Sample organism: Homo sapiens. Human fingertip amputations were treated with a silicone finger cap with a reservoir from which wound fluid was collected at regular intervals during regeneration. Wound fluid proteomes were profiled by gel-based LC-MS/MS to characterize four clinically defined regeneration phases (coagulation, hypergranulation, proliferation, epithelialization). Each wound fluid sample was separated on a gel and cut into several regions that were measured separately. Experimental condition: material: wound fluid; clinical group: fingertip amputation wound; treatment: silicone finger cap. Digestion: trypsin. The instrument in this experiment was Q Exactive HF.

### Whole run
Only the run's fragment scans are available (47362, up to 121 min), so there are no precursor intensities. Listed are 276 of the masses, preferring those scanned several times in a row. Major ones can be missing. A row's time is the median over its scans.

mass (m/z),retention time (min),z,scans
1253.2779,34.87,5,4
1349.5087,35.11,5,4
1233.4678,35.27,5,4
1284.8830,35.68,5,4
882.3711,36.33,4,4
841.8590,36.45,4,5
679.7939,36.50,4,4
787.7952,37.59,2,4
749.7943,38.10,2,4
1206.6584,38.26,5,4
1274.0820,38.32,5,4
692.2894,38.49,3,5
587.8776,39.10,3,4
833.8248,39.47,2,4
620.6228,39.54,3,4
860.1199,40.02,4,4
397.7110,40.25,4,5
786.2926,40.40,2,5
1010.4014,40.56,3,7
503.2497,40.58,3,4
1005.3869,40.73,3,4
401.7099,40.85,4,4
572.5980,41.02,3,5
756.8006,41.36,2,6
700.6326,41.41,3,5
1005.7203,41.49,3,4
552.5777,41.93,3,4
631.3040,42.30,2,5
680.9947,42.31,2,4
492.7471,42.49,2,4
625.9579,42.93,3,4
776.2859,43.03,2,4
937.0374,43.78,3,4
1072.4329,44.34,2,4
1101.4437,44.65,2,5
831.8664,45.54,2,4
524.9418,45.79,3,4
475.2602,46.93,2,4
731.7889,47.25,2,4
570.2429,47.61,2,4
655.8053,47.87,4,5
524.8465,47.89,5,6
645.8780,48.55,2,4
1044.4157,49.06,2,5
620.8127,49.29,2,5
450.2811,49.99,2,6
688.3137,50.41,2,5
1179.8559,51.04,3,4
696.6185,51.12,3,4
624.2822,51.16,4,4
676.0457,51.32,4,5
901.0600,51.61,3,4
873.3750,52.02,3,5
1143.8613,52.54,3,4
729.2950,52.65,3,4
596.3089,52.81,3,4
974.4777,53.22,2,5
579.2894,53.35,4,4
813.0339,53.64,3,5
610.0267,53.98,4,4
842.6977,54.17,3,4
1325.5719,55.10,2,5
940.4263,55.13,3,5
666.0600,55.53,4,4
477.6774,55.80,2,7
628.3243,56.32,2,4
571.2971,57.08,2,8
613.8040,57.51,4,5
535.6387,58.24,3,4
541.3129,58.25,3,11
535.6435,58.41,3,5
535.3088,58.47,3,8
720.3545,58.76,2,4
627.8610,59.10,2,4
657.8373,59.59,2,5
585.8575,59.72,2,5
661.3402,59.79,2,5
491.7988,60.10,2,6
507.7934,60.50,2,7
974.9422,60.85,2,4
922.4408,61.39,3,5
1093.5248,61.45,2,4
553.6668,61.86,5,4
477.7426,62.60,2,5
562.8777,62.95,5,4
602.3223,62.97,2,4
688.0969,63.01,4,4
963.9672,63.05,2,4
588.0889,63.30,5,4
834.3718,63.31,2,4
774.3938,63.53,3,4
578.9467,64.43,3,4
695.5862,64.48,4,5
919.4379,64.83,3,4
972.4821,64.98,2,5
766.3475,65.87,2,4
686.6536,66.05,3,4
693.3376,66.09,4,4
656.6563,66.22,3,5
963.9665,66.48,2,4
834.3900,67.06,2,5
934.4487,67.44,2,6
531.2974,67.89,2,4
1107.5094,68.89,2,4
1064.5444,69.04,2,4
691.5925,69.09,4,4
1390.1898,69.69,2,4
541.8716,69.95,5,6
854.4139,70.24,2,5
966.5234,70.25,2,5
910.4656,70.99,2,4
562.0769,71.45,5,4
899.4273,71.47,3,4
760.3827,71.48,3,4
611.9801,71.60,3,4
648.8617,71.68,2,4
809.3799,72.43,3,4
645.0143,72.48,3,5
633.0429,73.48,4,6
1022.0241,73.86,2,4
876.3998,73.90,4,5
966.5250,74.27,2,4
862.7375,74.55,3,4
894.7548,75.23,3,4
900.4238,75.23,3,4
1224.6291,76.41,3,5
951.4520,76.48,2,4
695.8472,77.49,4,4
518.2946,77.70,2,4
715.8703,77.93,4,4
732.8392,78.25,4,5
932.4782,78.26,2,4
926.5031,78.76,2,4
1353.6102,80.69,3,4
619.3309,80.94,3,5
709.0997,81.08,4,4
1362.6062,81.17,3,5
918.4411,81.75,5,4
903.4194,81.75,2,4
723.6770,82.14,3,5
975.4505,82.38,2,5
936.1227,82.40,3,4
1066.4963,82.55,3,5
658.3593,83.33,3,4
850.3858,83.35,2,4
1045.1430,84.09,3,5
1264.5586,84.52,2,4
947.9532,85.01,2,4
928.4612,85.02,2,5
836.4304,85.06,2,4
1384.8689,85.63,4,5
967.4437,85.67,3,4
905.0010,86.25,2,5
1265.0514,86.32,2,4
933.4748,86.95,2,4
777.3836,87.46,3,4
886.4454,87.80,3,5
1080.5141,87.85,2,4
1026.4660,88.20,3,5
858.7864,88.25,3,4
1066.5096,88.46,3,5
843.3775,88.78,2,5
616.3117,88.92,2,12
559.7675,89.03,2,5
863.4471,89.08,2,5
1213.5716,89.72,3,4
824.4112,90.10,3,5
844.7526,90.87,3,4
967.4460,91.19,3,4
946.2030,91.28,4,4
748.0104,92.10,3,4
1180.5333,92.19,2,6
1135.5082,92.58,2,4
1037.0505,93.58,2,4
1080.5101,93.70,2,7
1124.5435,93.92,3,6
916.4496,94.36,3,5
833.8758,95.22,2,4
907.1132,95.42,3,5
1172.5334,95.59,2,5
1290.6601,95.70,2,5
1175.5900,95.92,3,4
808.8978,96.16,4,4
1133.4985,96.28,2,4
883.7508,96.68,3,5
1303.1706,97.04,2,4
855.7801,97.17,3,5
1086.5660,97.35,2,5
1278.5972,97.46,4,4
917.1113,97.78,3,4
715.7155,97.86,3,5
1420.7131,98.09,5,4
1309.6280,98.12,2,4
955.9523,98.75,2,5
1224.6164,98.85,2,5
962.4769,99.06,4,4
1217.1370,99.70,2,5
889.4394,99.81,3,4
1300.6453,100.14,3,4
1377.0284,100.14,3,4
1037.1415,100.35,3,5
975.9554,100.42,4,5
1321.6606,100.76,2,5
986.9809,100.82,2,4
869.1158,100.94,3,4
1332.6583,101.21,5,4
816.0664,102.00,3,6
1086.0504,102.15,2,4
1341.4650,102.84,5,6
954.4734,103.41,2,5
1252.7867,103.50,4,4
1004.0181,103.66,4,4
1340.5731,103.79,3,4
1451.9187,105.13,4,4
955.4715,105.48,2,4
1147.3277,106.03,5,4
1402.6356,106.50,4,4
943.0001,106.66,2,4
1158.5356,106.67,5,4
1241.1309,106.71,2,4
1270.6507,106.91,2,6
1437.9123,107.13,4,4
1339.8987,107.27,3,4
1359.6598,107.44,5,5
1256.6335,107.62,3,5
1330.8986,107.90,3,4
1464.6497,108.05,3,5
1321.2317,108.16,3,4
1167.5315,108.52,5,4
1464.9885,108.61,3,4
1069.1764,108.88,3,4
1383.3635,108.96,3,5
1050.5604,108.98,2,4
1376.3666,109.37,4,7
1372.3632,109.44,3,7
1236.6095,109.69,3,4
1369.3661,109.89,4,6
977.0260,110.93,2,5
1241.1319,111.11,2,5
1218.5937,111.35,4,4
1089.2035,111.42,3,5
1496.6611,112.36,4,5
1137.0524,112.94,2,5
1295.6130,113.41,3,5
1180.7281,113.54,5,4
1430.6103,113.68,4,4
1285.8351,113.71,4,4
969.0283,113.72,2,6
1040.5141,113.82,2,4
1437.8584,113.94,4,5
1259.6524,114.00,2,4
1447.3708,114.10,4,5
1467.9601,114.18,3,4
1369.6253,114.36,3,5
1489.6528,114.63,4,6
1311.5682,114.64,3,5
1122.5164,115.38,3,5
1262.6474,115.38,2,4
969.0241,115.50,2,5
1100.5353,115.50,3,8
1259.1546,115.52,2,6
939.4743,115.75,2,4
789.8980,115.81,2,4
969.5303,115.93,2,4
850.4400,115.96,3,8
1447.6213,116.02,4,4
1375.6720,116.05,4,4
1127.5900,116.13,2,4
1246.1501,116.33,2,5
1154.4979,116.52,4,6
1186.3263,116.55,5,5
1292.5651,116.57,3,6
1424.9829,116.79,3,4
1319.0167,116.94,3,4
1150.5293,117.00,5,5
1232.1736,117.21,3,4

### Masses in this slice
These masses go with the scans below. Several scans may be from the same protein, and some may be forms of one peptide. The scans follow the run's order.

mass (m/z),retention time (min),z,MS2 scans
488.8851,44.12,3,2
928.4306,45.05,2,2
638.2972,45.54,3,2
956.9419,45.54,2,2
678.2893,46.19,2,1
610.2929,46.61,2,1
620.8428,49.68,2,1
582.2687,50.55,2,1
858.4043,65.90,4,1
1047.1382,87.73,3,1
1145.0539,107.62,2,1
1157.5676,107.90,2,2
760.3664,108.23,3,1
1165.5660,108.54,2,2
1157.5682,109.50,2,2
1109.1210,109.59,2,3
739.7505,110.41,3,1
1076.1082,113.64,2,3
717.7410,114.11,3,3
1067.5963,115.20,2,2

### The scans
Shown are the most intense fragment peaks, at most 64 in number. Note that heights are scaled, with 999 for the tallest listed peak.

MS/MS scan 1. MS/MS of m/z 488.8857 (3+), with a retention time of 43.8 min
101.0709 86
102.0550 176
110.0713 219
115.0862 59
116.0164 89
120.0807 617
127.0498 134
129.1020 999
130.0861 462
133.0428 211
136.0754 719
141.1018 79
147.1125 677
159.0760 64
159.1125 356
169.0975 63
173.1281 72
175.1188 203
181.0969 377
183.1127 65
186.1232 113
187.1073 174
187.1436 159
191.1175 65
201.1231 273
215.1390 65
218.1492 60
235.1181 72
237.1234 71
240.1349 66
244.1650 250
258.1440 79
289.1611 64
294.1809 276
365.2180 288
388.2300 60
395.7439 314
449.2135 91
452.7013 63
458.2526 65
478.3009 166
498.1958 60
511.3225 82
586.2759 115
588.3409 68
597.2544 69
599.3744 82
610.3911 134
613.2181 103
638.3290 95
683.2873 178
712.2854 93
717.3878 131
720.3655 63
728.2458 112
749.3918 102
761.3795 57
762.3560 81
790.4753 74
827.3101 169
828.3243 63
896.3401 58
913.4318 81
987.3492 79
Annotation: 147.1125 [y1]; 294.1809 [y2]; 365.2180 [y3]; 183.1127 [y3(2+)]; 478.3009 [y4]; 638.3290 [y5]; 683.2873 [y11(2+)]; 187.1073 [b2]; 597.2544 [b5]; 712.2854 [b6]; 827.3101 [b7]; 987.3492 [b8]; 129.1020 [y1-18]; 130.0861 [y1-17]; 169.0975 [b2-18]; 159.1125 [a2]; 498.1958 [int. SH[Carbamidomethyl]SE]; 102.0550 [imm E]; 110.0713 [imm H]; 120.0807 [imm F]; 133.0428 [imm C(cam)]
Proposed peptides:
  VSH[Carbamidomethyl]SEDDC[Carbamidomethyl]LAFK (speculative)
  VSHSE[Carbamidomethyl]DDC[Carbamidomethyl]LAFK (speculative)
  VSHSED[Carbamidomethyl]DC[Carbamidomethyl]LAFK (speculative)
The site of the modification is ambiguous.
Source protein: Complement C3 (C3, P01024), if the peptide is right

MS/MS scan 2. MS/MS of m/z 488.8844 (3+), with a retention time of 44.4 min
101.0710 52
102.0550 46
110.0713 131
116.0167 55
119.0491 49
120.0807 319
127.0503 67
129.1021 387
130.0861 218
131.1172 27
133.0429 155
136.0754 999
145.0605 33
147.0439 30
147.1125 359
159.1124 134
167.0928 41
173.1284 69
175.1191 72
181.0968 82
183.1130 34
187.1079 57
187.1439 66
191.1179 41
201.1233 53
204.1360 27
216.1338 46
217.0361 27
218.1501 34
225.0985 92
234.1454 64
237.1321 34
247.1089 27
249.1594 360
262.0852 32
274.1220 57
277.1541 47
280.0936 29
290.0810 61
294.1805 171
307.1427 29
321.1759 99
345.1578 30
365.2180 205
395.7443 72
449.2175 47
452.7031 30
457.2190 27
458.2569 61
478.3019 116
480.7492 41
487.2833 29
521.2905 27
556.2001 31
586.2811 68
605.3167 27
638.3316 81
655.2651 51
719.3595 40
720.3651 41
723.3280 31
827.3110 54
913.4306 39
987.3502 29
Annotation: 147.1125 [y1]; 294.1805 [y2]; 365.2180 [y3]; 183.1130 [y3(2+)]; 478.3019 [y4]; 638.3316 [y5]; 187.1079 [b2]; 655.2651 [b6]; 827.3110 [b7]; 987.3502 [b8]; 129.1021 [y1-18]; 130.0861 [y1-17]; 277.1541 [y2-17]; 159.1124 [a2]; 345.1578 [int. C[Carbamidomethyl]LA]; 102.0550 [imm E]; 110.0713 [imm H]; 120.0807 [imm F]; 133.0429 [imm C(cam)]
Proposed peptides:
  VSHSEDD[Carbamidomethyl]C[Carbamidomethyl]LAFK (fair)
  VSH[Carbamidomethyl]SEDDC[Carbamidomethyl]LAFK (speculative)
  VSHSED[Carbamidomethyl]DC[Carbamidomethyl]LAFK (speculative)
The site of the modification is ambiguous.
Source protein: Complement C3 (C3, P01024)

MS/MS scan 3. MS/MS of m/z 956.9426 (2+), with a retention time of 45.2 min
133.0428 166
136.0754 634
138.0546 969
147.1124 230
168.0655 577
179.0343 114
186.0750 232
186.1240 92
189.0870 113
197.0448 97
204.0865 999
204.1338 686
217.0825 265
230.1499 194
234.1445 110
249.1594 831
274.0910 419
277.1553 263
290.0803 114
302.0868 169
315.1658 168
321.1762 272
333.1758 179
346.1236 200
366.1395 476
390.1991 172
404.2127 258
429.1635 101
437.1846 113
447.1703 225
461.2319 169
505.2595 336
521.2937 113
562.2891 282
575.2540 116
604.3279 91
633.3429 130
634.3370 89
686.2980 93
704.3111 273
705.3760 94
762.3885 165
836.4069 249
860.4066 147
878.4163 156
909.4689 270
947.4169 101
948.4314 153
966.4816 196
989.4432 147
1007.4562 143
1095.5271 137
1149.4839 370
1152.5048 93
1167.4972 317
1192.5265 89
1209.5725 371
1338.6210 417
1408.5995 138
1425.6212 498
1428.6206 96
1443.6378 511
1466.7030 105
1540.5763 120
Annotation: nothing assigned
Proposed peptides: no confident match

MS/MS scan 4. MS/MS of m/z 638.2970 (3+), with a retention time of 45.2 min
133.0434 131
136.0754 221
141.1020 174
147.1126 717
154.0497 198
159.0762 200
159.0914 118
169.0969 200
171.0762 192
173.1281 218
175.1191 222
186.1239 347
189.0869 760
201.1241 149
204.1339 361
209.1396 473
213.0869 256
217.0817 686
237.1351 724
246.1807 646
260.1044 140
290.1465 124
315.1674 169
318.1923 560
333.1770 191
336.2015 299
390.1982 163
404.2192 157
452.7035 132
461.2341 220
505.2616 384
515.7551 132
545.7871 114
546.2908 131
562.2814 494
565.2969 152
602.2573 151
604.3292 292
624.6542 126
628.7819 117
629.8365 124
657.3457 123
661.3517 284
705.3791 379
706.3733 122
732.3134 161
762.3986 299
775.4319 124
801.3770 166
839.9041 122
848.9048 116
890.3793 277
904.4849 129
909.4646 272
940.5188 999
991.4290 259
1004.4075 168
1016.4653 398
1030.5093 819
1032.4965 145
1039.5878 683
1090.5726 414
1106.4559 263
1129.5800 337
Annotation: 147.1126 [y1]; 204.1339 [y2]; 333.1770 [y3]; 505.2616 [y5]; 604.3292 [y6]; 705.3791 [y7]; 909.4646 [y9]; 848.9048 [y15(2+)]; 217.0817 [b2]; 1004.4075 [b8]; 186.1239 [y2-18]; 315.1674 [y3-18]; 839.9041 [y15-18(2+)]; 189.0869 [a2]
Proposed peptides:
  SEETK[Carbamidomethyl]ENEGFTVTAEGK (speculative)
  SEETKENE[Carbamidomethyl]GFTVTAEGK (speculative)
  SEETKE[Carbamidomethyl]NEGFTVTAEGK (speculative)
  SEE[Carbamidomethyl]TKENEGFTVTAEGK (speculative)
The site of the modification is ambiguous.
Source protein: Complement C3 (C3, P01024), if the peptide is right

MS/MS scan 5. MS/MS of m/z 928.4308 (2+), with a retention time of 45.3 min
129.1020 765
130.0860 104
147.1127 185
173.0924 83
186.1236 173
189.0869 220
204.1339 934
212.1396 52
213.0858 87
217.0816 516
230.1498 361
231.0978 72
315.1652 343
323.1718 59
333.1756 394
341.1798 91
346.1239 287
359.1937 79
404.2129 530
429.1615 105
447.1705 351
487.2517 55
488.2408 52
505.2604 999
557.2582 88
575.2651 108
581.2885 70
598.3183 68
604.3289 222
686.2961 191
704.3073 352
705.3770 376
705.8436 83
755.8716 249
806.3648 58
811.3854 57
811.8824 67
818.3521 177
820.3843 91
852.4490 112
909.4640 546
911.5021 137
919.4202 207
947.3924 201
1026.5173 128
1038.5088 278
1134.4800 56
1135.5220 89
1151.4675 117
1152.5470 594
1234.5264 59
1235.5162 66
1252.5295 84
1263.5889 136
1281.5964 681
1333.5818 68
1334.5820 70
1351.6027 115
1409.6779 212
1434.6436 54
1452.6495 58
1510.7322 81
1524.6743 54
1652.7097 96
Annotation: 147.1127 [y1]; 204.1339 [y2]; 333.1756 [y3]; 404.2129 [y4]; 505.2604 [y5]; 604.3289 [y6]; 705.3770 [y7]; 852.4490 [y8]; 909.4640 [y9]; 1038.5088 [y10]; 1152.5470 [y11]; 1281.5964 [y12]; 1409.6779 [y13]; 1510.7322 [y14]; 755.8716 [y14(2+)]; 820.3843 [y15(2+)]; 217.0816 [b2]; 346.1239 [b3]; 447.1705 [b4]; 575.2651 [b5]; 704.3073 [b6]; 818.3521 [b7]; 947.3924 [b8]; 1252.5295 [b11]; 1351.6027 [b12]; 1452.6495 [b13]; 1652.7097 [b15]; 129.1020 [y1-18]; 130.0860 [y1-17]; 186.1236 [y2-18]; 315.1652 [y3-18]; 487.2517 [y5-18]; 1135.5220 [y11-17]; 1263.5889 [y12-18]; 811.3854 [y15-18(2+)]; 811.8824 [y15-17(2+)]; 429.1615 [b4-18]; 557.2582 [b5-18]; 686.2961 [b6-18]; 1234.5264 [b11-18]; 1333.5818 [b12-18]; 1334.5820 [b12-17]; 1434.6436 [b13-18]; 189.0869 [a2]; 919.4202 [parent-18(2+)]; 173.0924 [int. TA]; 212.1396 [int. TK-18]; 213.0858 [int. ET-18]; 230.1498 [int. TK]; 231.0978 [int. ET]; 341.1798 [int. ETK-18]; 359.1937 [int. ETK]
Proposed peptides:
  SEETKENEGFTVTAEGK (firm)
Source protein: Complement C3 (C3, P01024)

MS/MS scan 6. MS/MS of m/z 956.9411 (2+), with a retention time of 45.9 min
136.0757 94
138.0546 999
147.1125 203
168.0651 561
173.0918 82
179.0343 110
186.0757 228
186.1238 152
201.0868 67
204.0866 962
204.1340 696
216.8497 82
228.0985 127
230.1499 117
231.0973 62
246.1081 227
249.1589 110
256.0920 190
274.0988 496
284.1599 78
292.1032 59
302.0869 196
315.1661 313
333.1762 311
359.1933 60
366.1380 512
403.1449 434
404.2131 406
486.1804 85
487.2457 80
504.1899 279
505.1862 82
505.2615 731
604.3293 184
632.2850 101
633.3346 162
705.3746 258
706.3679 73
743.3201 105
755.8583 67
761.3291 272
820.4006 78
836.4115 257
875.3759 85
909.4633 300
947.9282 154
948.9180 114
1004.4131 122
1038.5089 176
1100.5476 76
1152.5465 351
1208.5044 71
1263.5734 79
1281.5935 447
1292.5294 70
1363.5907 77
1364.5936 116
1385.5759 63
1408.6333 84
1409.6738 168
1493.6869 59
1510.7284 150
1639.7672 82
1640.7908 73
Annotation: 147.1125 [y1]; 204.1340 [y2]; 333.1762 [y3]; 404.2131 [y4]; 505.2615 [y5]; 604.3293 [y6]; 705.3746 [y7]; 909.4633 [y9]; 1038.5089 [y10]; 1152.5465 [y11]; 1281.5935 [y12]; 1409.6738 [y13]; 1510.7284 [y14]; 1639.7672 [y15]; 820.4006 [y15(2+)]; 274.0988 [b2]; 403.1449 [b3]; 504.1899 [b4]; 632.2850 [b5]; 761.3291 [b6]; 875.3759 [b7]; 1004.4131 [b8]; 1208.5044 [b10]; 1408.6333 [b12]; 186.1238 [y2-18]; 315.1661 [y3-18]; 487.2457 [y5-18]; 1263.5734 [y12-18]; 256.0920 [b2-18]; 486.1804 [b4-18]; 743.3201 [b6-18]; 1292.5294 [b11-17]; 246.1081 [a2]; 947.9282 [parent-18(2+)]; 173.0918 [int. TA]; 201.0868 [int. AE]; 230.1499 [int. TK]; 231.0973 [int. ET]; 359.1933 [int. ETK]
Proposed peptides:
  [Carbamidomethyl]-SEETKENEGFTVTAEGK (tentative)
  SE[Carbamidomethyl]ETKENEGFTVTAEGK (speculative)
The site of the modification is ambiguous.
Source protein: Complement C3 (C3, P01024), if the peptide is right

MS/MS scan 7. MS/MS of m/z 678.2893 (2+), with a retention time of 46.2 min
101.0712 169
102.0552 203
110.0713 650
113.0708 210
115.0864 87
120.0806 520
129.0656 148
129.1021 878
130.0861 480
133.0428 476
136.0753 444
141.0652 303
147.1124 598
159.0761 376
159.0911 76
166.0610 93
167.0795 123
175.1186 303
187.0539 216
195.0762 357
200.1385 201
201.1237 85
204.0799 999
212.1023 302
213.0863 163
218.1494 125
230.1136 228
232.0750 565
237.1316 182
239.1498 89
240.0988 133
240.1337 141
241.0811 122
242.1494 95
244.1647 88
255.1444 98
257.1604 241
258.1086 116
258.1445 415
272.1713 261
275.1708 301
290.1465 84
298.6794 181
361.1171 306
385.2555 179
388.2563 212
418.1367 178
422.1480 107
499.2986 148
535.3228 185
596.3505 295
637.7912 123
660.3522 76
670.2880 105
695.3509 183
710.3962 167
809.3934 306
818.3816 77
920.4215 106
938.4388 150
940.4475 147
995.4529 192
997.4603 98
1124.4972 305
Annotation: 147.1124 [y1]; 275.1708 [y2]; 388.2563 [y3]; 535.3228 [y4]; 695.3509 [y5]; 809.3934 [y6]; 938.4388 [y7]; 1124.4972 [y8]; 232.0750 [b2]; 418.1367 [b3]; 129.1021 [y1-18]; 130.0861 [y1-17]; 257.1604 [y2-18]; 258.1445 [y2-17]; 920.4215 [y7-18]; 133.0428 [a1]; 204.0799 [a2]; 422.1480 [int. NC[Carbamidomethyl]F]; 101.0712 [imm Q]; 102.0552 [imm E]; 120.0806 [imm F]
Proposed peptides:
  C[Carbamidomethyl]AE[Carbamidomethyl]ENC[Carbamidomethyl]FIQK (fair)
Source protein: Complement C3 (C3, P01024), if the peptide is right

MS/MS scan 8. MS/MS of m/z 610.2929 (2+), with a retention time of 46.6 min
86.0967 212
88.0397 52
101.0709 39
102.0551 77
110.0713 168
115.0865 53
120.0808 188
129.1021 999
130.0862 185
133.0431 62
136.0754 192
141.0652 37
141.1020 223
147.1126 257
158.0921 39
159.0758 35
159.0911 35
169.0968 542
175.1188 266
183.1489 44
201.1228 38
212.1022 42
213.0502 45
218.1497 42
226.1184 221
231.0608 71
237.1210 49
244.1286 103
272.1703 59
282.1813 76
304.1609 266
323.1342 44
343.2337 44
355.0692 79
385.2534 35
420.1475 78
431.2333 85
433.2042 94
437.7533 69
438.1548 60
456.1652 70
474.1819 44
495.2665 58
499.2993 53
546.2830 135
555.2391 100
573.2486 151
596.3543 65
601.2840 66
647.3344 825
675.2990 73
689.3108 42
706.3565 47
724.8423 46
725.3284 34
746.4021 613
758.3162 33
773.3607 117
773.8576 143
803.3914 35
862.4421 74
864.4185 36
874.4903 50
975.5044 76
Annotation: 175.1188 [y1]; 304.1609 [y2]; 433.2042 [y3]; 546.2830 [y4]; 647.3344 [y5]; 746.4021 [y6]; 874.4903 [y7]; 437.7533 [y7(2+)]; 495.2665 [y8(2+)]; 231.0608 [b2]; 474.1819 [b4]; 573.2486 [b5]; 158.0921 [y1-17]; 213.0502 [b2-18]; 555.2391 [b5-18]; 88.0397 [a1]; 601.2840 [parent-18(2+)]; 86.0967 [imm L/I]; 102.0551 [imm E]
Proposed peptides:
  [Formyl]-SDDKVTLEER (tentative)
  S[Formyl]DDKVTLEER (speculative)
The site of the modification is ambiguous.
Source protein: Complement C3 (C3, P01024)

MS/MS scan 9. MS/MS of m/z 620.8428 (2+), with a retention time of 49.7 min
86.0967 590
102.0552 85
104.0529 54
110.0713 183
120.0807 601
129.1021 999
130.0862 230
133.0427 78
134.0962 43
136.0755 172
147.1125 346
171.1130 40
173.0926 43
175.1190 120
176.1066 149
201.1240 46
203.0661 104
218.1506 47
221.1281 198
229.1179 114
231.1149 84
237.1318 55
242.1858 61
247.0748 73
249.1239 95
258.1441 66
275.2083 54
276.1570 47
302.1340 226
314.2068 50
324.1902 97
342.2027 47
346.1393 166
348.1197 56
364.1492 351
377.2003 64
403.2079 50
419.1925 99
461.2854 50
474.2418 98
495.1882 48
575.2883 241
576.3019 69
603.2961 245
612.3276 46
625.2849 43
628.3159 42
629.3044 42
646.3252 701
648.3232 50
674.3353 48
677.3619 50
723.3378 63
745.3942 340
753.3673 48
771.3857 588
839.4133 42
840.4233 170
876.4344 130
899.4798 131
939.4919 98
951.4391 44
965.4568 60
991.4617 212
Annotation: 147.1125 [y1]; 276.1570 [y2]; 377.2003 [y3]; 603.2961 [y5]; 674.3353 [y6]; 771.3857 [y7]; 899.4798 [y8]; 229.1179 [b2]; 342.2027 [b3]; 129.1021 [y1-18]; 130.0862 [y1-17]; 258.1441 [y2-18]; 324.1902 [b3-18]; 201.1240 [a2]; 314.2068 [a3]; 612.3276 [parent-17(2+)]; 625.2849 [int. PAPETE]; 86.0967 [imm L/I]; 102.0552 [imm E]
Proposed peptides:
  [Formyl]-VTIKPAPETEK (fair)
  VT[Formyl]IKPAPETEK (speculative)
The site of the modification is ambiguous.
Source protein: Complement C3 (C3, P01024)

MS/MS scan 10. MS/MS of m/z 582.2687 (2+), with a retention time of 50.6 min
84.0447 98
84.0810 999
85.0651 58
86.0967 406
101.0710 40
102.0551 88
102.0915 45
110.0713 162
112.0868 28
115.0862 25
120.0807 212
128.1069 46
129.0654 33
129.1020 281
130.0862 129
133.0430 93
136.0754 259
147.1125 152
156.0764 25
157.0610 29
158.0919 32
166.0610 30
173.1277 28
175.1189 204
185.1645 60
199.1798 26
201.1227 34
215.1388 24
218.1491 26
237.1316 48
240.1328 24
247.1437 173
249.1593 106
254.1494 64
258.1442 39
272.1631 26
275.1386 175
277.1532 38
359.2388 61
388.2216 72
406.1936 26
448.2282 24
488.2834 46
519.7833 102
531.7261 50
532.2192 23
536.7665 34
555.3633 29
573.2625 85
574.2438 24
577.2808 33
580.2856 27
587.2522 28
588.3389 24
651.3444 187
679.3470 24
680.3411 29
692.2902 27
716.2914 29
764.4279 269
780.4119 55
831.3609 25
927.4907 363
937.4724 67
Annotation: 175.1189 [y1]; 448.2282 [y3]; 577.2808 [y4]; 692.2902 [y5]; 587.2522 [b4]; 716.2914 [b5]; 158.0919 [y1-17]; 831.3609 [y6-17]; 406.1936 [b6-18(2+)]; 128.1069 [a1]; 573.2625 [parent-18(2+)]; 84.0447 [imm E-18]; 86.0967 [imm L/I]; 102.0551 [imm E]; 112.0868 [imm R-17]; 133.0430 [imm C(cam)]
Proposed peptides:
  [Acetyl]-LC[Carbamidomethyl]RDELC[Carbamidomethyl]R (tentative)
Source protein: Complement C3 (C3, P01024), if the peptide is right

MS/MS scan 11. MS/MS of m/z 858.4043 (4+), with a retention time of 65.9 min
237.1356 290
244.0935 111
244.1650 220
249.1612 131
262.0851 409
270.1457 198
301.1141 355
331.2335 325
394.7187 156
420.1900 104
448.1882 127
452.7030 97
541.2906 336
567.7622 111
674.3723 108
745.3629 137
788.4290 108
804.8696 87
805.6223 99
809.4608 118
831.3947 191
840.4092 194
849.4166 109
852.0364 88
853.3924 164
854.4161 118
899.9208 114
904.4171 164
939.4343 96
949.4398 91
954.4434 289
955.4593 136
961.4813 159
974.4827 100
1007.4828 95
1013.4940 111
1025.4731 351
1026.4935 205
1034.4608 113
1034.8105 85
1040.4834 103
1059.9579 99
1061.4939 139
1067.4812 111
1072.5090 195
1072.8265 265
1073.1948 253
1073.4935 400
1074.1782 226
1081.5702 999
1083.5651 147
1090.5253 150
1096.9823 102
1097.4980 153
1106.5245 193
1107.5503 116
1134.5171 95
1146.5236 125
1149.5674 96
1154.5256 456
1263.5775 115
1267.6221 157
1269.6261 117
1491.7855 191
Annotation: 840.4092 [y6]; 954.4434 [y7]; 1025.4731 [y8]; 1154.5256 [y9]; 1267.6221 [y10]; 1072.5090 [y19(2+)]; 961.4813 [y8-64]; 1090.5253 [y9-64]; 1269.6261 [y23-18(2+)]; 1073.4935 [b20-17(2+)]
Proposed peptides:
  DIC[Carbamidomethyl]EEQVN[Deamidated]SLPGSITKAGDFLEANYM[Oxidation]NLQR isolated at M+1 (tentative)
  DIC[Carbamidomethyl]EEQ[Deamidated]VNSLPGSITKAGDFLEANYM[Oxidation]NLQR isolated at M+1 (speculative)
Source protein: Complement C3 (C3, P01024), if the peptide is right

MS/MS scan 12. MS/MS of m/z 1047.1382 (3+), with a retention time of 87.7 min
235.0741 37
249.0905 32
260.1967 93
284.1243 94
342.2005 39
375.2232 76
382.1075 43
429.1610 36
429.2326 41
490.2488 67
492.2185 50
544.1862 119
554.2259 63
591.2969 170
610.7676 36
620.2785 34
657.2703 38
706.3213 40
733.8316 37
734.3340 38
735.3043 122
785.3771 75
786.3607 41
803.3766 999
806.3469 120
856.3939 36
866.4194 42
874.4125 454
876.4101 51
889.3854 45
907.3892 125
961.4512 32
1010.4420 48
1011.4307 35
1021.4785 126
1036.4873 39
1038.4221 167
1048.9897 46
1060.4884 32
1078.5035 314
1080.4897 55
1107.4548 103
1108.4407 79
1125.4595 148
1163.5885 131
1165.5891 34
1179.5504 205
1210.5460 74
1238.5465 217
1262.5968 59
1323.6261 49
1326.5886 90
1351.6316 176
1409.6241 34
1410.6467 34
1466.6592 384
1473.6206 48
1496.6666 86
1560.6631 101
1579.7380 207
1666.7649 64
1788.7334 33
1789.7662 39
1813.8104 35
Annotation: 260.1967 [y2]; 375.2232 [y3]; 490.2488 [y4]; 591.2969 [y5]; 706.3213 [y6]; 803.3766 [y7]; 874.4125 [y8]; 1021.4785 [y9]; 1078.5035 [y10]; 1179.5504 [y11]; 1326.5886 [y12]; 1473.6206 [y13]; 1560.6631 [y14]; 492.2185 [b4]; 620.2785 [b5]; 735.3043 [b6]; 806.3469 [b7]; 907.3892 [b8]; 1038.4221 [b9]; 1125.4595 [b10]; 1238.5465 [b11]; 1351.6316 [b12]; 1466.6592 [b13]; 733.8316 [b13(2+)]; 1579.7380 [b14]; 1666.7649 [b15]; 1813.8104 [b16]; 1060.4884 [y10-18]; 1409.6241 [y13-64]; 889.3854 [b8-18]; 1107.4548 [b10-18]; 1108.4407 [b10-17]; 554.2259 [b10-18(2+)]; 610.7676 [b11-18(2+)]; 1210.5460 [a11]; 1323.6261 [a12]; 235.0741 [int. SM[Oxidation]]; 249.0905 [int. M[Oxidation]T]; 284.1243 [int. APD]; 342.2005 [int. ILD]; 382.1075 [int. SM[Oxidation]M[Oxidation]]; 429.1610 [int. PDTD]; 429.2326 [int. SILD]; 544.1862 [int. PDTDD]; 657.2703 [int. PDTDDL]; 734.3340 [b13(2+) iso1]
Proposed peptides:
  YRGDQDATMSILDISM[Oxidation]M[Oxidation]TGFAPDTDDLK (firm)
Source protein: Complement C3 (C3, P01024)

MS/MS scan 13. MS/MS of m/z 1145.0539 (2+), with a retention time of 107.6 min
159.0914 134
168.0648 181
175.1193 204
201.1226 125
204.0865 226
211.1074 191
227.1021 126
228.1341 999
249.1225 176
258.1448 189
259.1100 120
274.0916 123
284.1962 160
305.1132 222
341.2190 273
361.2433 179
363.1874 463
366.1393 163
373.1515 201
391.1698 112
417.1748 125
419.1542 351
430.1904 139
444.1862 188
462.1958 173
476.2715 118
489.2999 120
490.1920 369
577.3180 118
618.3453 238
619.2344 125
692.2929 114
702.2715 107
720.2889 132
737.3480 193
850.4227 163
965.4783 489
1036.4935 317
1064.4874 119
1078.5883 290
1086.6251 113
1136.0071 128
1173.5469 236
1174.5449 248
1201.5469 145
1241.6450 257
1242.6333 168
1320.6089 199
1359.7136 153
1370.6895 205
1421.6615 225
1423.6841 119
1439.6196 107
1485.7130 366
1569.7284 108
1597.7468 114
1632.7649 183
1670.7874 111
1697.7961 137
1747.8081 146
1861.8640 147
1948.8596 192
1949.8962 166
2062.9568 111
Annotation: 361.2433 [y3]; 489.2999 [y4]; 618.3453 [y5]; 1078.5883 [y9]; 1241.6450 [y10]; 1370.6895 [y11]; 1485.7130 [y12]; 1632.7649 [y13]; 1747.8081 [y14]; 1861.8640 [y15]; 1948.8596 [y16]; 228.1341 [b2]; 341.2190 [b3]; 211.1074 [b2-17]; 430.1904 [int. LSND]
Proposed peptides:
  VQLSNDFDEYIM[Dioxidation]AIEQTIK (good)
Source protein: Complement C3 (C3, P01024)

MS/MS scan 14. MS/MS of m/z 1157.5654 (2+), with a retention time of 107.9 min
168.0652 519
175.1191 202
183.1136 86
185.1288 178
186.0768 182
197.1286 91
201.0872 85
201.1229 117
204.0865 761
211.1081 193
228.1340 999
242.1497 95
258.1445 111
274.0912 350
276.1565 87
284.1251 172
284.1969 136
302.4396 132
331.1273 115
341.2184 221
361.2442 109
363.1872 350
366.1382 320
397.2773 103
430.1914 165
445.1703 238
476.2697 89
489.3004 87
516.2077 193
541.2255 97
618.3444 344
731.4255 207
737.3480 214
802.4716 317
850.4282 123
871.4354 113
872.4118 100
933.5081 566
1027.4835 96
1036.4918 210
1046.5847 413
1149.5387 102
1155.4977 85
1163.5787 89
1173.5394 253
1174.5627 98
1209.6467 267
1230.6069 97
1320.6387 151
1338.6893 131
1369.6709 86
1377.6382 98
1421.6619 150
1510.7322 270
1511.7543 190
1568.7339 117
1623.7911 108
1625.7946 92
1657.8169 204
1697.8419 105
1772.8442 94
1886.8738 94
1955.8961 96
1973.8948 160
Compared with scan 13, the neutral mass is about 25.02 Da heavier. Recurring here: scan 13's b2, b3, y3, y4 and y5. Shifted by that mass: scan 13's y12 to 1510.7322, y13 to 1657.8169, y14 to 1772.8442, y15 to 1886.8738, y16 to 1973.8948.
Annotation: 361.2442 [y3]; 489.3004 [y4]; 618.3444 [y5]; 731.4255 [y6]; 802.4716 [y7]; 933.5081 [y8]; 1046.5847 [y9]; 1209.6467 [y10]; 1338.6893 [y11]; 1510.7322 [y12]; 1657.8169 [y13]; 1772.8442 [y14]; 1886.8738 [y15]; 1973.8948 [y16]; 228.1340 [b2]; 341.2184 [b3]; 1955.8961 [y16-18]; 211.1081 [b2-17]; 430.1914 [int. LSND]
Proposed peptides:
  VQLSNDFD[Carbamidomethyl]EYIMAIEQTIK (good)
Source protein: Complement C3 (C3, P01024)

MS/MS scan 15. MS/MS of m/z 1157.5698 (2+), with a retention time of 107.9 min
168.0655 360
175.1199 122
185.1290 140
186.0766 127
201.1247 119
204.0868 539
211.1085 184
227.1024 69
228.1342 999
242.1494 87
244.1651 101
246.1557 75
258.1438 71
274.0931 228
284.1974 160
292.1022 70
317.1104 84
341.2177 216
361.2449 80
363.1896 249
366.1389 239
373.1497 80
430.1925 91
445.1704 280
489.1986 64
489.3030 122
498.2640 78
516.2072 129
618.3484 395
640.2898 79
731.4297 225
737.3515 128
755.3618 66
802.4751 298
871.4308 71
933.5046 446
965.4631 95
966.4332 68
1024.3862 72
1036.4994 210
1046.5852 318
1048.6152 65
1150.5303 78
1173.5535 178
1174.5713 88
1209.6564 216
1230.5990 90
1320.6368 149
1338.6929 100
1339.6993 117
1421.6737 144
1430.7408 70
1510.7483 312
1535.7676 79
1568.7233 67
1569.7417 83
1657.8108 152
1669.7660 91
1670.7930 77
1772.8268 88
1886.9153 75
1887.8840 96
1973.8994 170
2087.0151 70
Same precursor as scan 14 and at about the same time. The peaks in common include scan 14's y8, y9, y10, y11, y12, y13, y14 and y16.
Annotation: 361.2449 [y3]; 489.3030 [y4]; 618.3484 [y5]; 731.4297 [y6]; 802.4751 [y7]; 933.5046 [y8]; 1046.5852 [y9]; 1209.6564 [y10]; 1338.6929 [y11]; 1510.7483 [y12]; 1657.8108 [y13]; 1772.8268 [y14]; 1886.9153 [y15]; 1973.8994 [y16]; 2087.0151 [y17]; 228.1342 [b2]; 341.2177 [b3]; 211.1085 [b2-17]; 640.2898 [b6-17]; 185.1290 [int. AI]; 201.1247 [int. LS]; 242.1494 [int. QL]; 317.1104 [int. SND]; 430.1925 [int. LSND]; 1339.6993 [y11 iso1]
Proposed peptides:
  VQLSNDFD[Carbamidomethyl]EYIMAIEQTIK (good)
Source protein: Complement C3 (C3, P01024)

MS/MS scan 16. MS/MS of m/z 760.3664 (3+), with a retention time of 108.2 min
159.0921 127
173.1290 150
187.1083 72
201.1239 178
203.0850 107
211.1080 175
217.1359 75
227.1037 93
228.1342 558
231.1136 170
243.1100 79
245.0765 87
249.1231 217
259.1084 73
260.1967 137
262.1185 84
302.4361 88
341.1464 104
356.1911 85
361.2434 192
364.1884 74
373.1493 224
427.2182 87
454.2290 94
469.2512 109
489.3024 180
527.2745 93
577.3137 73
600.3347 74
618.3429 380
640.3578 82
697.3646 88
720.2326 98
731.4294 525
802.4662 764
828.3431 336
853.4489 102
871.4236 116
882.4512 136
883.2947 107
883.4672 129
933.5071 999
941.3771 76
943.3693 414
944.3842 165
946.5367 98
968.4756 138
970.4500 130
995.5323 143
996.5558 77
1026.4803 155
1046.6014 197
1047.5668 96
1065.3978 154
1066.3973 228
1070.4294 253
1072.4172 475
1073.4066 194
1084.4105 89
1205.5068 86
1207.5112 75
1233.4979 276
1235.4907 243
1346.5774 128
Against scan 14, this peptide measures about 35.04 Da lighter. Shared peaks include that scan's b2, y3, y4, y5, y6, y7, y8 and y9.
Annotation: 260.1967 [y2]; 361.2434 [y3]; 489.3024 [y4]; 618.3429 [y5]; 731.4294 [y6]; 802.4662 [y7]; 933.5071 [y8]; 1046.6014 [y9]; 1026.4803 [y17(2+)]; 228.1342 [b2]; 1070.4294 [b9]; 1233.4979 [b10]; 1346.5774 [b11]; 600.3347 [y5-18]; 211.1080 [b2-17]; 1205.5068 [a10]; 173.1290 [int. LS-28]; 201.1239 [int. LS]; 203.0850 [int. MA]; 245.0765 [int. DE]
Proposed peptides:
  VQLSNDFDEYIMAIEQTIK, carrying a sodium ion in place of a proton (+21.982 Da) at an undetermined site (good)
Source protein: Complement C3 (C3, P01024)

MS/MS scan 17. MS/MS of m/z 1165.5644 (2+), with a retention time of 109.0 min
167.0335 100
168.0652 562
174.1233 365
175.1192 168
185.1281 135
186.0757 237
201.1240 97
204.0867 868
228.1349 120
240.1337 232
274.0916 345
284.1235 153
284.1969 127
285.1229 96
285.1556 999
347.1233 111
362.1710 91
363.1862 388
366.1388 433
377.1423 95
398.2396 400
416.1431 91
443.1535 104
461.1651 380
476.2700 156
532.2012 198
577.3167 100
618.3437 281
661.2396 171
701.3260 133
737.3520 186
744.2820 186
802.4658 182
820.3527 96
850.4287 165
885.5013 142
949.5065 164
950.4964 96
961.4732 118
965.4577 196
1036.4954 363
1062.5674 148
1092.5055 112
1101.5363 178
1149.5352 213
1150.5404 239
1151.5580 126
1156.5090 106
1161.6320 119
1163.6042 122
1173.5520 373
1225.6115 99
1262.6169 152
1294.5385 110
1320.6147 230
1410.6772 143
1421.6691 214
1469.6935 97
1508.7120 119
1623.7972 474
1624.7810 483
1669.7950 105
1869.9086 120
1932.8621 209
Annotation: 618.3437 [y5]; 802.4658 [y7]; 949.5065 [y8]; 1062.5674 [y9]; 1469.6935 [y12]; 1932.8621 [y16]; 285.1556 [b2]; 398.2396 [b3]; 885.5013 [y8-64]
Proposed peptides:
  [Carbamidomethyl]-VQLSNDFDEYIM[Oxidation]AIEQTIK (tentative)
Source protein: Complement C3 (C3, P01024), if the peptide is right

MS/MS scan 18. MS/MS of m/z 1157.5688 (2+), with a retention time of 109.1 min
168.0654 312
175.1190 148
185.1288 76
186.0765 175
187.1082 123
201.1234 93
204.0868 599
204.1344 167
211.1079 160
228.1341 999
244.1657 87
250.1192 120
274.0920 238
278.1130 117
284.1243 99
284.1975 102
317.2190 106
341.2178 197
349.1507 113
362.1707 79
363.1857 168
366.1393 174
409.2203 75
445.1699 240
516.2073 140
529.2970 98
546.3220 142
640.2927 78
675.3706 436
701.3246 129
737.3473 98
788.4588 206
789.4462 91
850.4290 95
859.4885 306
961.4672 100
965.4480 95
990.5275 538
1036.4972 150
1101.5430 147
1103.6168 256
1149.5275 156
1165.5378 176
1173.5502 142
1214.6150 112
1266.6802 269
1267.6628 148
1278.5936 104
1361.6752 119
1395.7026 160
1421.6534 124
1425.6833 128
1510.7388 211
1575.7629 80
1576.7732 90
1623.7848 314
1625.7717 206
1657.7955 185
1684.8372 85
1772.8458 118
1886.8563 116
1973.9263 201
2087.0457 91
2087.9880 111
Annotation: nothing assigned
Proposed peptides: unknown

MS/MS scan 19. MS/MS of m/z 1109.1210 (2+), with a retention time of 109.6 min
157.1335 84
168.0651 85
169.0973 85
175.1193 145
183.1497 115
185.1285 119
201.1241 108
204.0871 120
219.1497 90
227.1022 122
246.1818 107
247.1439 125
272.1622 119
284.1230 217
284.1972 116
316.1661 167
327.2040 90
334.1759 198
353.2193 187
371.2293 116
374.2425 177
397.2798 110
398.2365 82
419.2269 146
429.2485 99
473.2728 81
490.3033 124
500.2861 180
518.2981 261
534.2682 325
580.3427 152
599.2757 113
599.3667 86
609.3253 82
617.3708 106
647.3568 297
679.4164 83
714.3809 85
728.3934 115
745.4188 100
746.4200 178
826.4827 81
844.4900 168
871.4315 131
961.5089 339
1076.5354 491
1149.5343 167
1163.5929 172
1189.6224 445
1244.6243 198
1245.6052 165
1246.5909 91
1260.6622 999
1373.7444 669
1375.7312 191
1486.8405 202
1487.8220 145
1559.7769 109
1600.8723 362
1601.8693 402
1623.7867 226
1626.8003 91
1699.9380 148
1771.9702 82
Annotation: 246.1818 [y2]; 374.2425 [y4]; 534.2682 [y5]; 647.3568 [y6]; 746.4200 [y7]; 961.5089 [y9]; 1076.5354 [y10]; 1189.6224 [y11]; 1260.6622 [y12]; 1373.7444 [y13]; 1486.8405 [y14]; 1600.8723 [y15]; 1699.9380 [y16]; 247.1439 [b2]; 334.1759 [b3]; 518.2981 [b5]; 617.3708 [b6]; 844.4900 [b8]; 316.1661 [b3-18]; 429.2485 [b4-18]; 500.2861 [b5-18]; 714.3809 [b7-17]; 826.4827 [b8-18]; 219.1497 [a2]; 490.3033 [a5]; 157.1335 [int. LA-28]; 185.1285 [int. LA]; 201.1241 [int. SL]; 272.1622 [int. SLA]; 284.1972 [int. LAV]; 327.2040 [int. VNL]; 371.2293 [int. SLAV]; 398.2365 [int. LAVN]; 419.2269 [int. FSLA]; 1601.8693 [y15 iso1]
Proposed peptides:
  VFSLAVNLIAIDSQVLC[Carbamidomethyl]GAVK (firm)
Source protein: Complement C3 (C3, P01024)

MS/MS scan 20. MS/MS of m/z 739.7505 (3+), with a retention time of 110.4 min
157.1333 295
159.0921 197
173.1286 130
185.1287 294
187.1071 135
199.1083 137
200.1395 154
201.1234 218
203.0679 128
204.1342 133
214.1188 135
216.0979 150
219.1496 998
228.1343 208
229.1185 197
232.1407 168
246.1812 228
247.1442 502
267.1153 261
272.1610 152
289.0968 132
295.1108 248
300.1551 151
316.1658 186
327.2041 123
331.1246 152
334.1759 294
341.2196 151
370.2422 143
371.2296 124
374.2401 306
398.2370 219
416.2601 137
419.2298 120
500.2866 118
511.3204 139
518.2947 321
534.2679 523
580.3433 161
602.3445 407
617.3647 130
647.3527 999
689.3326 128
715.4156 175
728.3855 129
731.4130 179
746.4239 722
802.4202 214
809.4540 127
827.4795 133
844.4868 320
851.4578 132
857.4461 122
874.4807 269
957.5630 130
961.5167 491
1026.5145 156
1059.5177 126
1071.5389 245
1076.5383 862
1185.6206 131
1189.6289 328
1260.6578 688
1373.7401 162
The same neutral mass as scan 19, at another charge. Recurring here: that scan's y5, y6, y7, y9, y10, y11, y12 and y13.
Annotation: 246.1812 [y2]; 374.2401 [y4]; 534.2679 [y5]; 647.3527 [y6]; 746.4239 [y7]; 874.4807 [y8]; 961.5167 [y9]; 1076.5383 [y10]; 1189.6289 [y11]; 1260.6578 [y12]; 1373.7401 [y13]; 247.1442 [b2]; 334.1759 [b3]; 518.2947 [b5]; 617.3647 [b6]; 731.4130 [b7]; 844.4868 [b8]; 957.5630 [b9]; 857.4461 [y8-17]; 1059.5177 [y10-17]; 316.1658 [b3-18]; 500.2866 [b5-18]; 219.1496 [a2]; 157.1333 [int. LA-28]; 173.1286 [int. SL-28]; 185.1287 [int. LA]; 200.1395 [int. NL-28]; 201.1234 [int. SL]; 203.0679 [int. DS]; 214.1188 [int. VN]; 216.0979 [int. SQ]; 228.1343 [int. NL]; 229.1185 [int. ID]; 272.1610 [int. SLA]; 289.0968 [int. C[Carbamidomethyl]GA]; 300.1551 [int. AID]; 327.2041 [int. VNL]; 331.1246 [int. DSQ]; 341.2196 [int. NLI]; 371.2296 [int. SLAV]; 398.2370 [int. LAVN]; 419.2298 [int. FSLA]
Proposed peptides:
  VFSLAVNLIAIDSQVLC[Carbamidomethyl]GAVK (firm)
Source protein: Complement C3 (C3, P01024)

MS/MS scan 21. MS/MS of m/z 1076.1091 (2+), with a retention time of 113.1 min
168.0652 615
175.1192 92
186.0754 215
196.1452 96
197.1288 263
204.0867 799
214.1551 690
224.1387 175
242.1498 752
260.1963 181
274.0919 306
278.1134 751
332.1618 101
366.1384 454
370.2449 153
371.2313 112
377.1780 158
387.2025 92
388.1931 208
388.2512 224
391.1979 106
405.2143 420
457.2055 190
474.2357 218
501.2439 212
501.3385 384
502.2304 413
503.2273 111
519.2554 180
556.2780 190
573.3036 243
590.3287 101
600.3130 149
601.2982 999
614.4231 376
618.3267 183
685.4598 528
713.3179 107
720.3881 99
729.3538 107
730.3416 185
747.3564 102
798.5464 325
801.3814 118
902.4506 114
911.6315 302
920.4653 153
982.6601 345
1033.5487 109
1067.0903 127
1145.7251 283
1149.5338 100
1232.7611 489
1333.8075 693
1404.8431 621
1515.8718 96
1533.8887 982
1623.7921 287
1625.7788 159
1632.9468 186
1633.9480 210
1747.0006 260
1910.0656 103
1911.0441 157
Annotation: 260.1963 [y2]; 388.2512 [y3]; 501.3385 [y4]; 614.4231 [y5]; 685.4598 [y6]; 798.5464 [y7]; 911.6315 [y8]; 982.6601 [y9]; 1145.7251 [y10]; 1232.7611 [y11]; 1333.8075 [y12]; 1404.8431 [y13]; 1533.8887 [y14]; 1632.9468 [y15]; 1747.0006 [y16]; 1910.0656 [y17]; 242.1498 [b2]; 405.2143 [b3]; 519.2554 [b4]; 618.3267 [b5]; 370.2449 [y3-18]; 371.2313 [y3-17]; 1515.8718 [y14-18]; 224.1387 [b2-18]; 387.2025 [b3-18]; 501.2439 [b4-18]; 502.2304 [b4-17]; 600.3130 [b5-18]; 601.2982 [b5-17]; 729.3538 [b6-18]; 730.3416 [b6-17]; 801.3814 [b7-17]; 214.1551 [a2]; 590.3287 [a5]; 1067.0903 [parent-18(2+)]; 278.1134 [int. YN]; 391.1979 [int. LYN]; 1633.9480 [y15 iso1]
Proposed peptides:
  QLYNVEATSYALLALLQLK (firm)
Source protein: Complement C3 (C3, P01024)

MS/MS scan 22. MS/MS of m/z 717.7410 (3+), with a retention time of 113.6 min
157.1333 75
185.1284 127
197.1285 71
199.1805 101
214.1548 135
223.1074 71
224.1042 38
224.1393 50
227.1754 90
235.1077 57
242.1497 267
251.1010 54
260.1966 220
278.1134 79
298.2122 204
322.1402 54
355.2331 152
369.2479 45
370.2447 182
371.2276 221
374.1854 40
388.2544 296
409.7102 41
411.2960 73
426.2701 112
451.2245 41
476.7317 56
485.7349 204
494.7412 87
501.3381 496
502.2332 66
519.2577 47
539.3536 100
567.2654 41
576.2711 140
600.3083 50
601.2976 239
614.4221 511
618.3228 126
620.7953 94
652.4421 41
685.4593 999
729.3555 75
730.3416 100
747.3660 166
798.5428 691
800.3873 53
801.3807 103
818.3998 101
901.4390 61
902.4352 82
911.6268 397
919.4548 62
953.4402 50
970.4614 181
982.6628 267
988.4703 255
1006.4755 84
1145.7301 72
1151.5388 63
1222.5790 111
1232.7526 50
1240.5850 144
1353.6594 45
The same neutral mass as scan 21, at another charge and at about the same time. Shared peaks include scan 21's y4, y5, y6, y7, y8, y9, y10 and y11.
Annotation: 260.1966 [y2]; 388.2544 [y3]; 501.3381 [y4]; 614.4221 [y5]; 685.4593 [y6]; 798.5428 [y7]; 911.6268 [y8]; 982.6628 [y9]; 1145.7301 [y10]; 1232.7526 [y11]; 242.1497 [b2]; 519.2577 [b4]; 618.3228 [b5]; 747.3660 [b6]; 818.3998 [b7]; 919.4548 [b8]; 1006.4755 [b9]; 1240.5850 [b11]; 1353.6594 [b12]; 370.2447 [y3-18]; 371.2276 [y3-17]; 224.1393 [b2-18]; 502.2332 [b4-17]; 600.3083 [b5-18]; 601.2976 [b5-17]; 729.3555 [b6-18]; 730.3416 [b6-17]; 800.3873 [b7-18]; 801.3807 [b7-17]; 901.4390 [b8-18]; 988.4703 [b9-18]; 1151.5388 [b10-18]; 1222.5790 [b11-18]; 214.1548 [a2]; 157.1333 [int. AL-28]; 185.1284 [int. AL]; 199.1805 [int. LL-28]; 223.1074 [int. SY-28]; 227.1754 [int. LL]; 235.1077 [int. YA]; 251.1010 [int. SY]; 278.1134 [int. YN]; 298.2122 [int. ALL]; 322.1402 [int. SYA]; 355.2331 [int. LLQ]; 369.2479 [int. ALLA]; 411.2960 [int. LLAL]; 426.2701 [int. ALLQ]
Proposed peptides:
  QLYNVEATSYALLALLQLK (firm)
Source protein: Complement C3 (C3, P01024)

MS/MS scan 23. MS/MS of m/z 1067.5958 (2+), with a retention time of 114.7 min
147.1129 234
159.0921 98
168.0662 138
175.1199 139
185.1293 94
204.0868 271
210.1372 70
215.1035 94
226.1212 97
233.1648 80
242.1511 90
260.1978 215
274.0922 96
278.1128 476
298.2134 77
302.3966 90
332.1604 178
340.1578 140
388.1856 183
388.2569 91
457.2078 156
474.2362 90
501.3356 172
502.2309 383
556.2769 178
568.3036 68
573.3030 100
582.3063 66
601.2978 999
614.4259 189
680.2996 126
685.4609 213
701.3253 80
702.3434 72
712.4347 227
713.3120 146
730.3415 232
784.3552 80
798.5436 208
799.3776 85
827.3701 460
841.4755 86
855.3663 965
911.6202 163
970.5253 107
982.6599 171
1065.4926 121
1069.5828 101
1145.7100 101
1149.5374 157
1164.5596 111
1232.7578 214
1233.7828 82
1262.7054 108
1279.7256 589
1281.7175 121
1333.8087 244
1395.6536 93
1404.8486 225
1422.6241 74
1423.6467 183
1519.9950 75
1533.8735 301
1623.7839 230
Compared with scan 22, this peptide measures about 17.02 Da lighter. The peaks in common include scan 22's y4, y5, y6, y7, y8, y9, y10 and y11. Moved by the same mass: that scan's b4 to 502.2309, b5 to 601.2978, b6 to 730.3415.
Annotation: 147.1129 [y1]; 260.1978 [y2]; 388.2569 [y3]; 501.3356 [y4]; 614.4259 [y5]; 685.4609 [y6]; 798.5436 [y7]; 911.6202 [y8]; 982.6599 [y9]; 1145.7100 [y10]; 1232.7578 [y11]; 1333.8087 [y12]; 1404.8486 [y13]; 1533.8735 [y14]; 388.1856 [b3]; 502.2309 [b4]; 601.2978 [b5]; 730.3415 [b6]; 713.3120 [b6-17]; 784.3552 [b7-17]; 474.2362 [a4]; 573.3030 [a5]; 702.3434 [a6]; 185.1293 [int. AL]; 242.1511 [int. LQ]; 278.1128 [int. YN]; 298.2134 [int. ALL]
Proposed peptides:
  [Gln->pyro-Glu]-QLYNVEATSYALLALLQLK (firm)
Source protein: Complement C3 (C3, P01024)

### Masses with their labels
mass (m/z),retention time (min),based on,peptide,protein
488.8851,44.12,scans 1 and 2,VSHSEDD[Carbamidomethyl]C[Carbamidomethyl]LAFK (site uncertain),C3
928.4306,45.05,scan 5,SEETKENEGFTVTAEGK,C3
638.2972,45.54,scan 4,SEETK[Carbamidomethyl]ENEGFTVTAEGK (only a guess),"C3, if the peptide is right"
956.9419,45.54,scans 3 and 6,[Carbamidomethyl]-SEETKENEGFTVTAEGK (only a guess),"C3, if the peptide is right"
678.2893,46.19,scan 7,C[Carbamidomethyl]AE[Carbamidomethyl]ENC[Carbamidomethyl]FIQK (uncertain),"C3, if the peptide is right"
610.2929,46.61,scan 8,[Formyl]-SDDKVTLEER (site uncertain),C3
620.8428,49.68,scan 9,[Formyl]-VTIKPAPETEK (site uncertain),C3
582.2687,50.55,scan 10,[Acetyl]-LC[Carbamidomethyl]RDELC[Carbamidomethyl]R (only a guess),"C3, if the peptide is right"
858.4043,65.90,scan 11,DIC[Carbamidomethyl]EEQVN[Deamidated]SLPGSITKAGDFLEANYM[Oxidation]NLQR isolated at M+1 (only a guess),"C3, if the peptide is right"
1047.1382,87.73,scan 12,YRGDQDATMSILDISM[Oxidation]M[Oxidation]TGFAPDTDDLK,C3
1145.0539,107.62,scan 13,VQLSNDFDEYIM[Dioxidation]AIEQTIK,C3
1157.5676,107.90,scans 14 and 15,VQLSNDFD[Carbamidomethyl]EYIMAIEQTIK,C3
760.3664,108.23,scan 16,"VQLSNDFDEYIMAIEQTIK and a sodium ion in place of a proton (+21.982 Da), position not fixed by the fragments",C3
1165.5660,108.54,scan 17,[Carbamidomethyl]-VQLSNDFDEYIM[Oxidation]AIEQTIK (only a guess),"C3, if the peptide is right"
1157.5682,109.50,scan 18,unassigned,-
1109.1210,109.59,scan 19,VFSLAVNLIAIDSQVLC[Carbamidomethyl]GAVK,C3
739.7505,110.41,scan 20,VFSLAVNLIAIDSQVLC[Carbamidomethyl]GAVK,C3
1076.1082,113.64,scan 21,QLYNVEATSYALLALLQLK,C3
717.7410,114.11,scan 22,QLYNVEATSYALLALLQLK,C3
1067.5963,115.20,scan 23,[Gln->pyro-Glu]-QLYNVEATSYALLALLQLK,C3

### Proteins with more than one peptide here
- Scans 2, 5, 8, 9, 12, 13, 14, 15, 16, 19, 20, 21, 22 and 23: 8 peptides of Complement C3 (C3, P01024). These scans cover residues 1085-1105, 1226-1244, 1321-1337, 1365-1375, 1392-1419, 1451-1462, 1523-1532 and 1552-1570 of its 1663 residues. Scans 1, 4, 6, 7, 10, 11 and 17 may belong here too.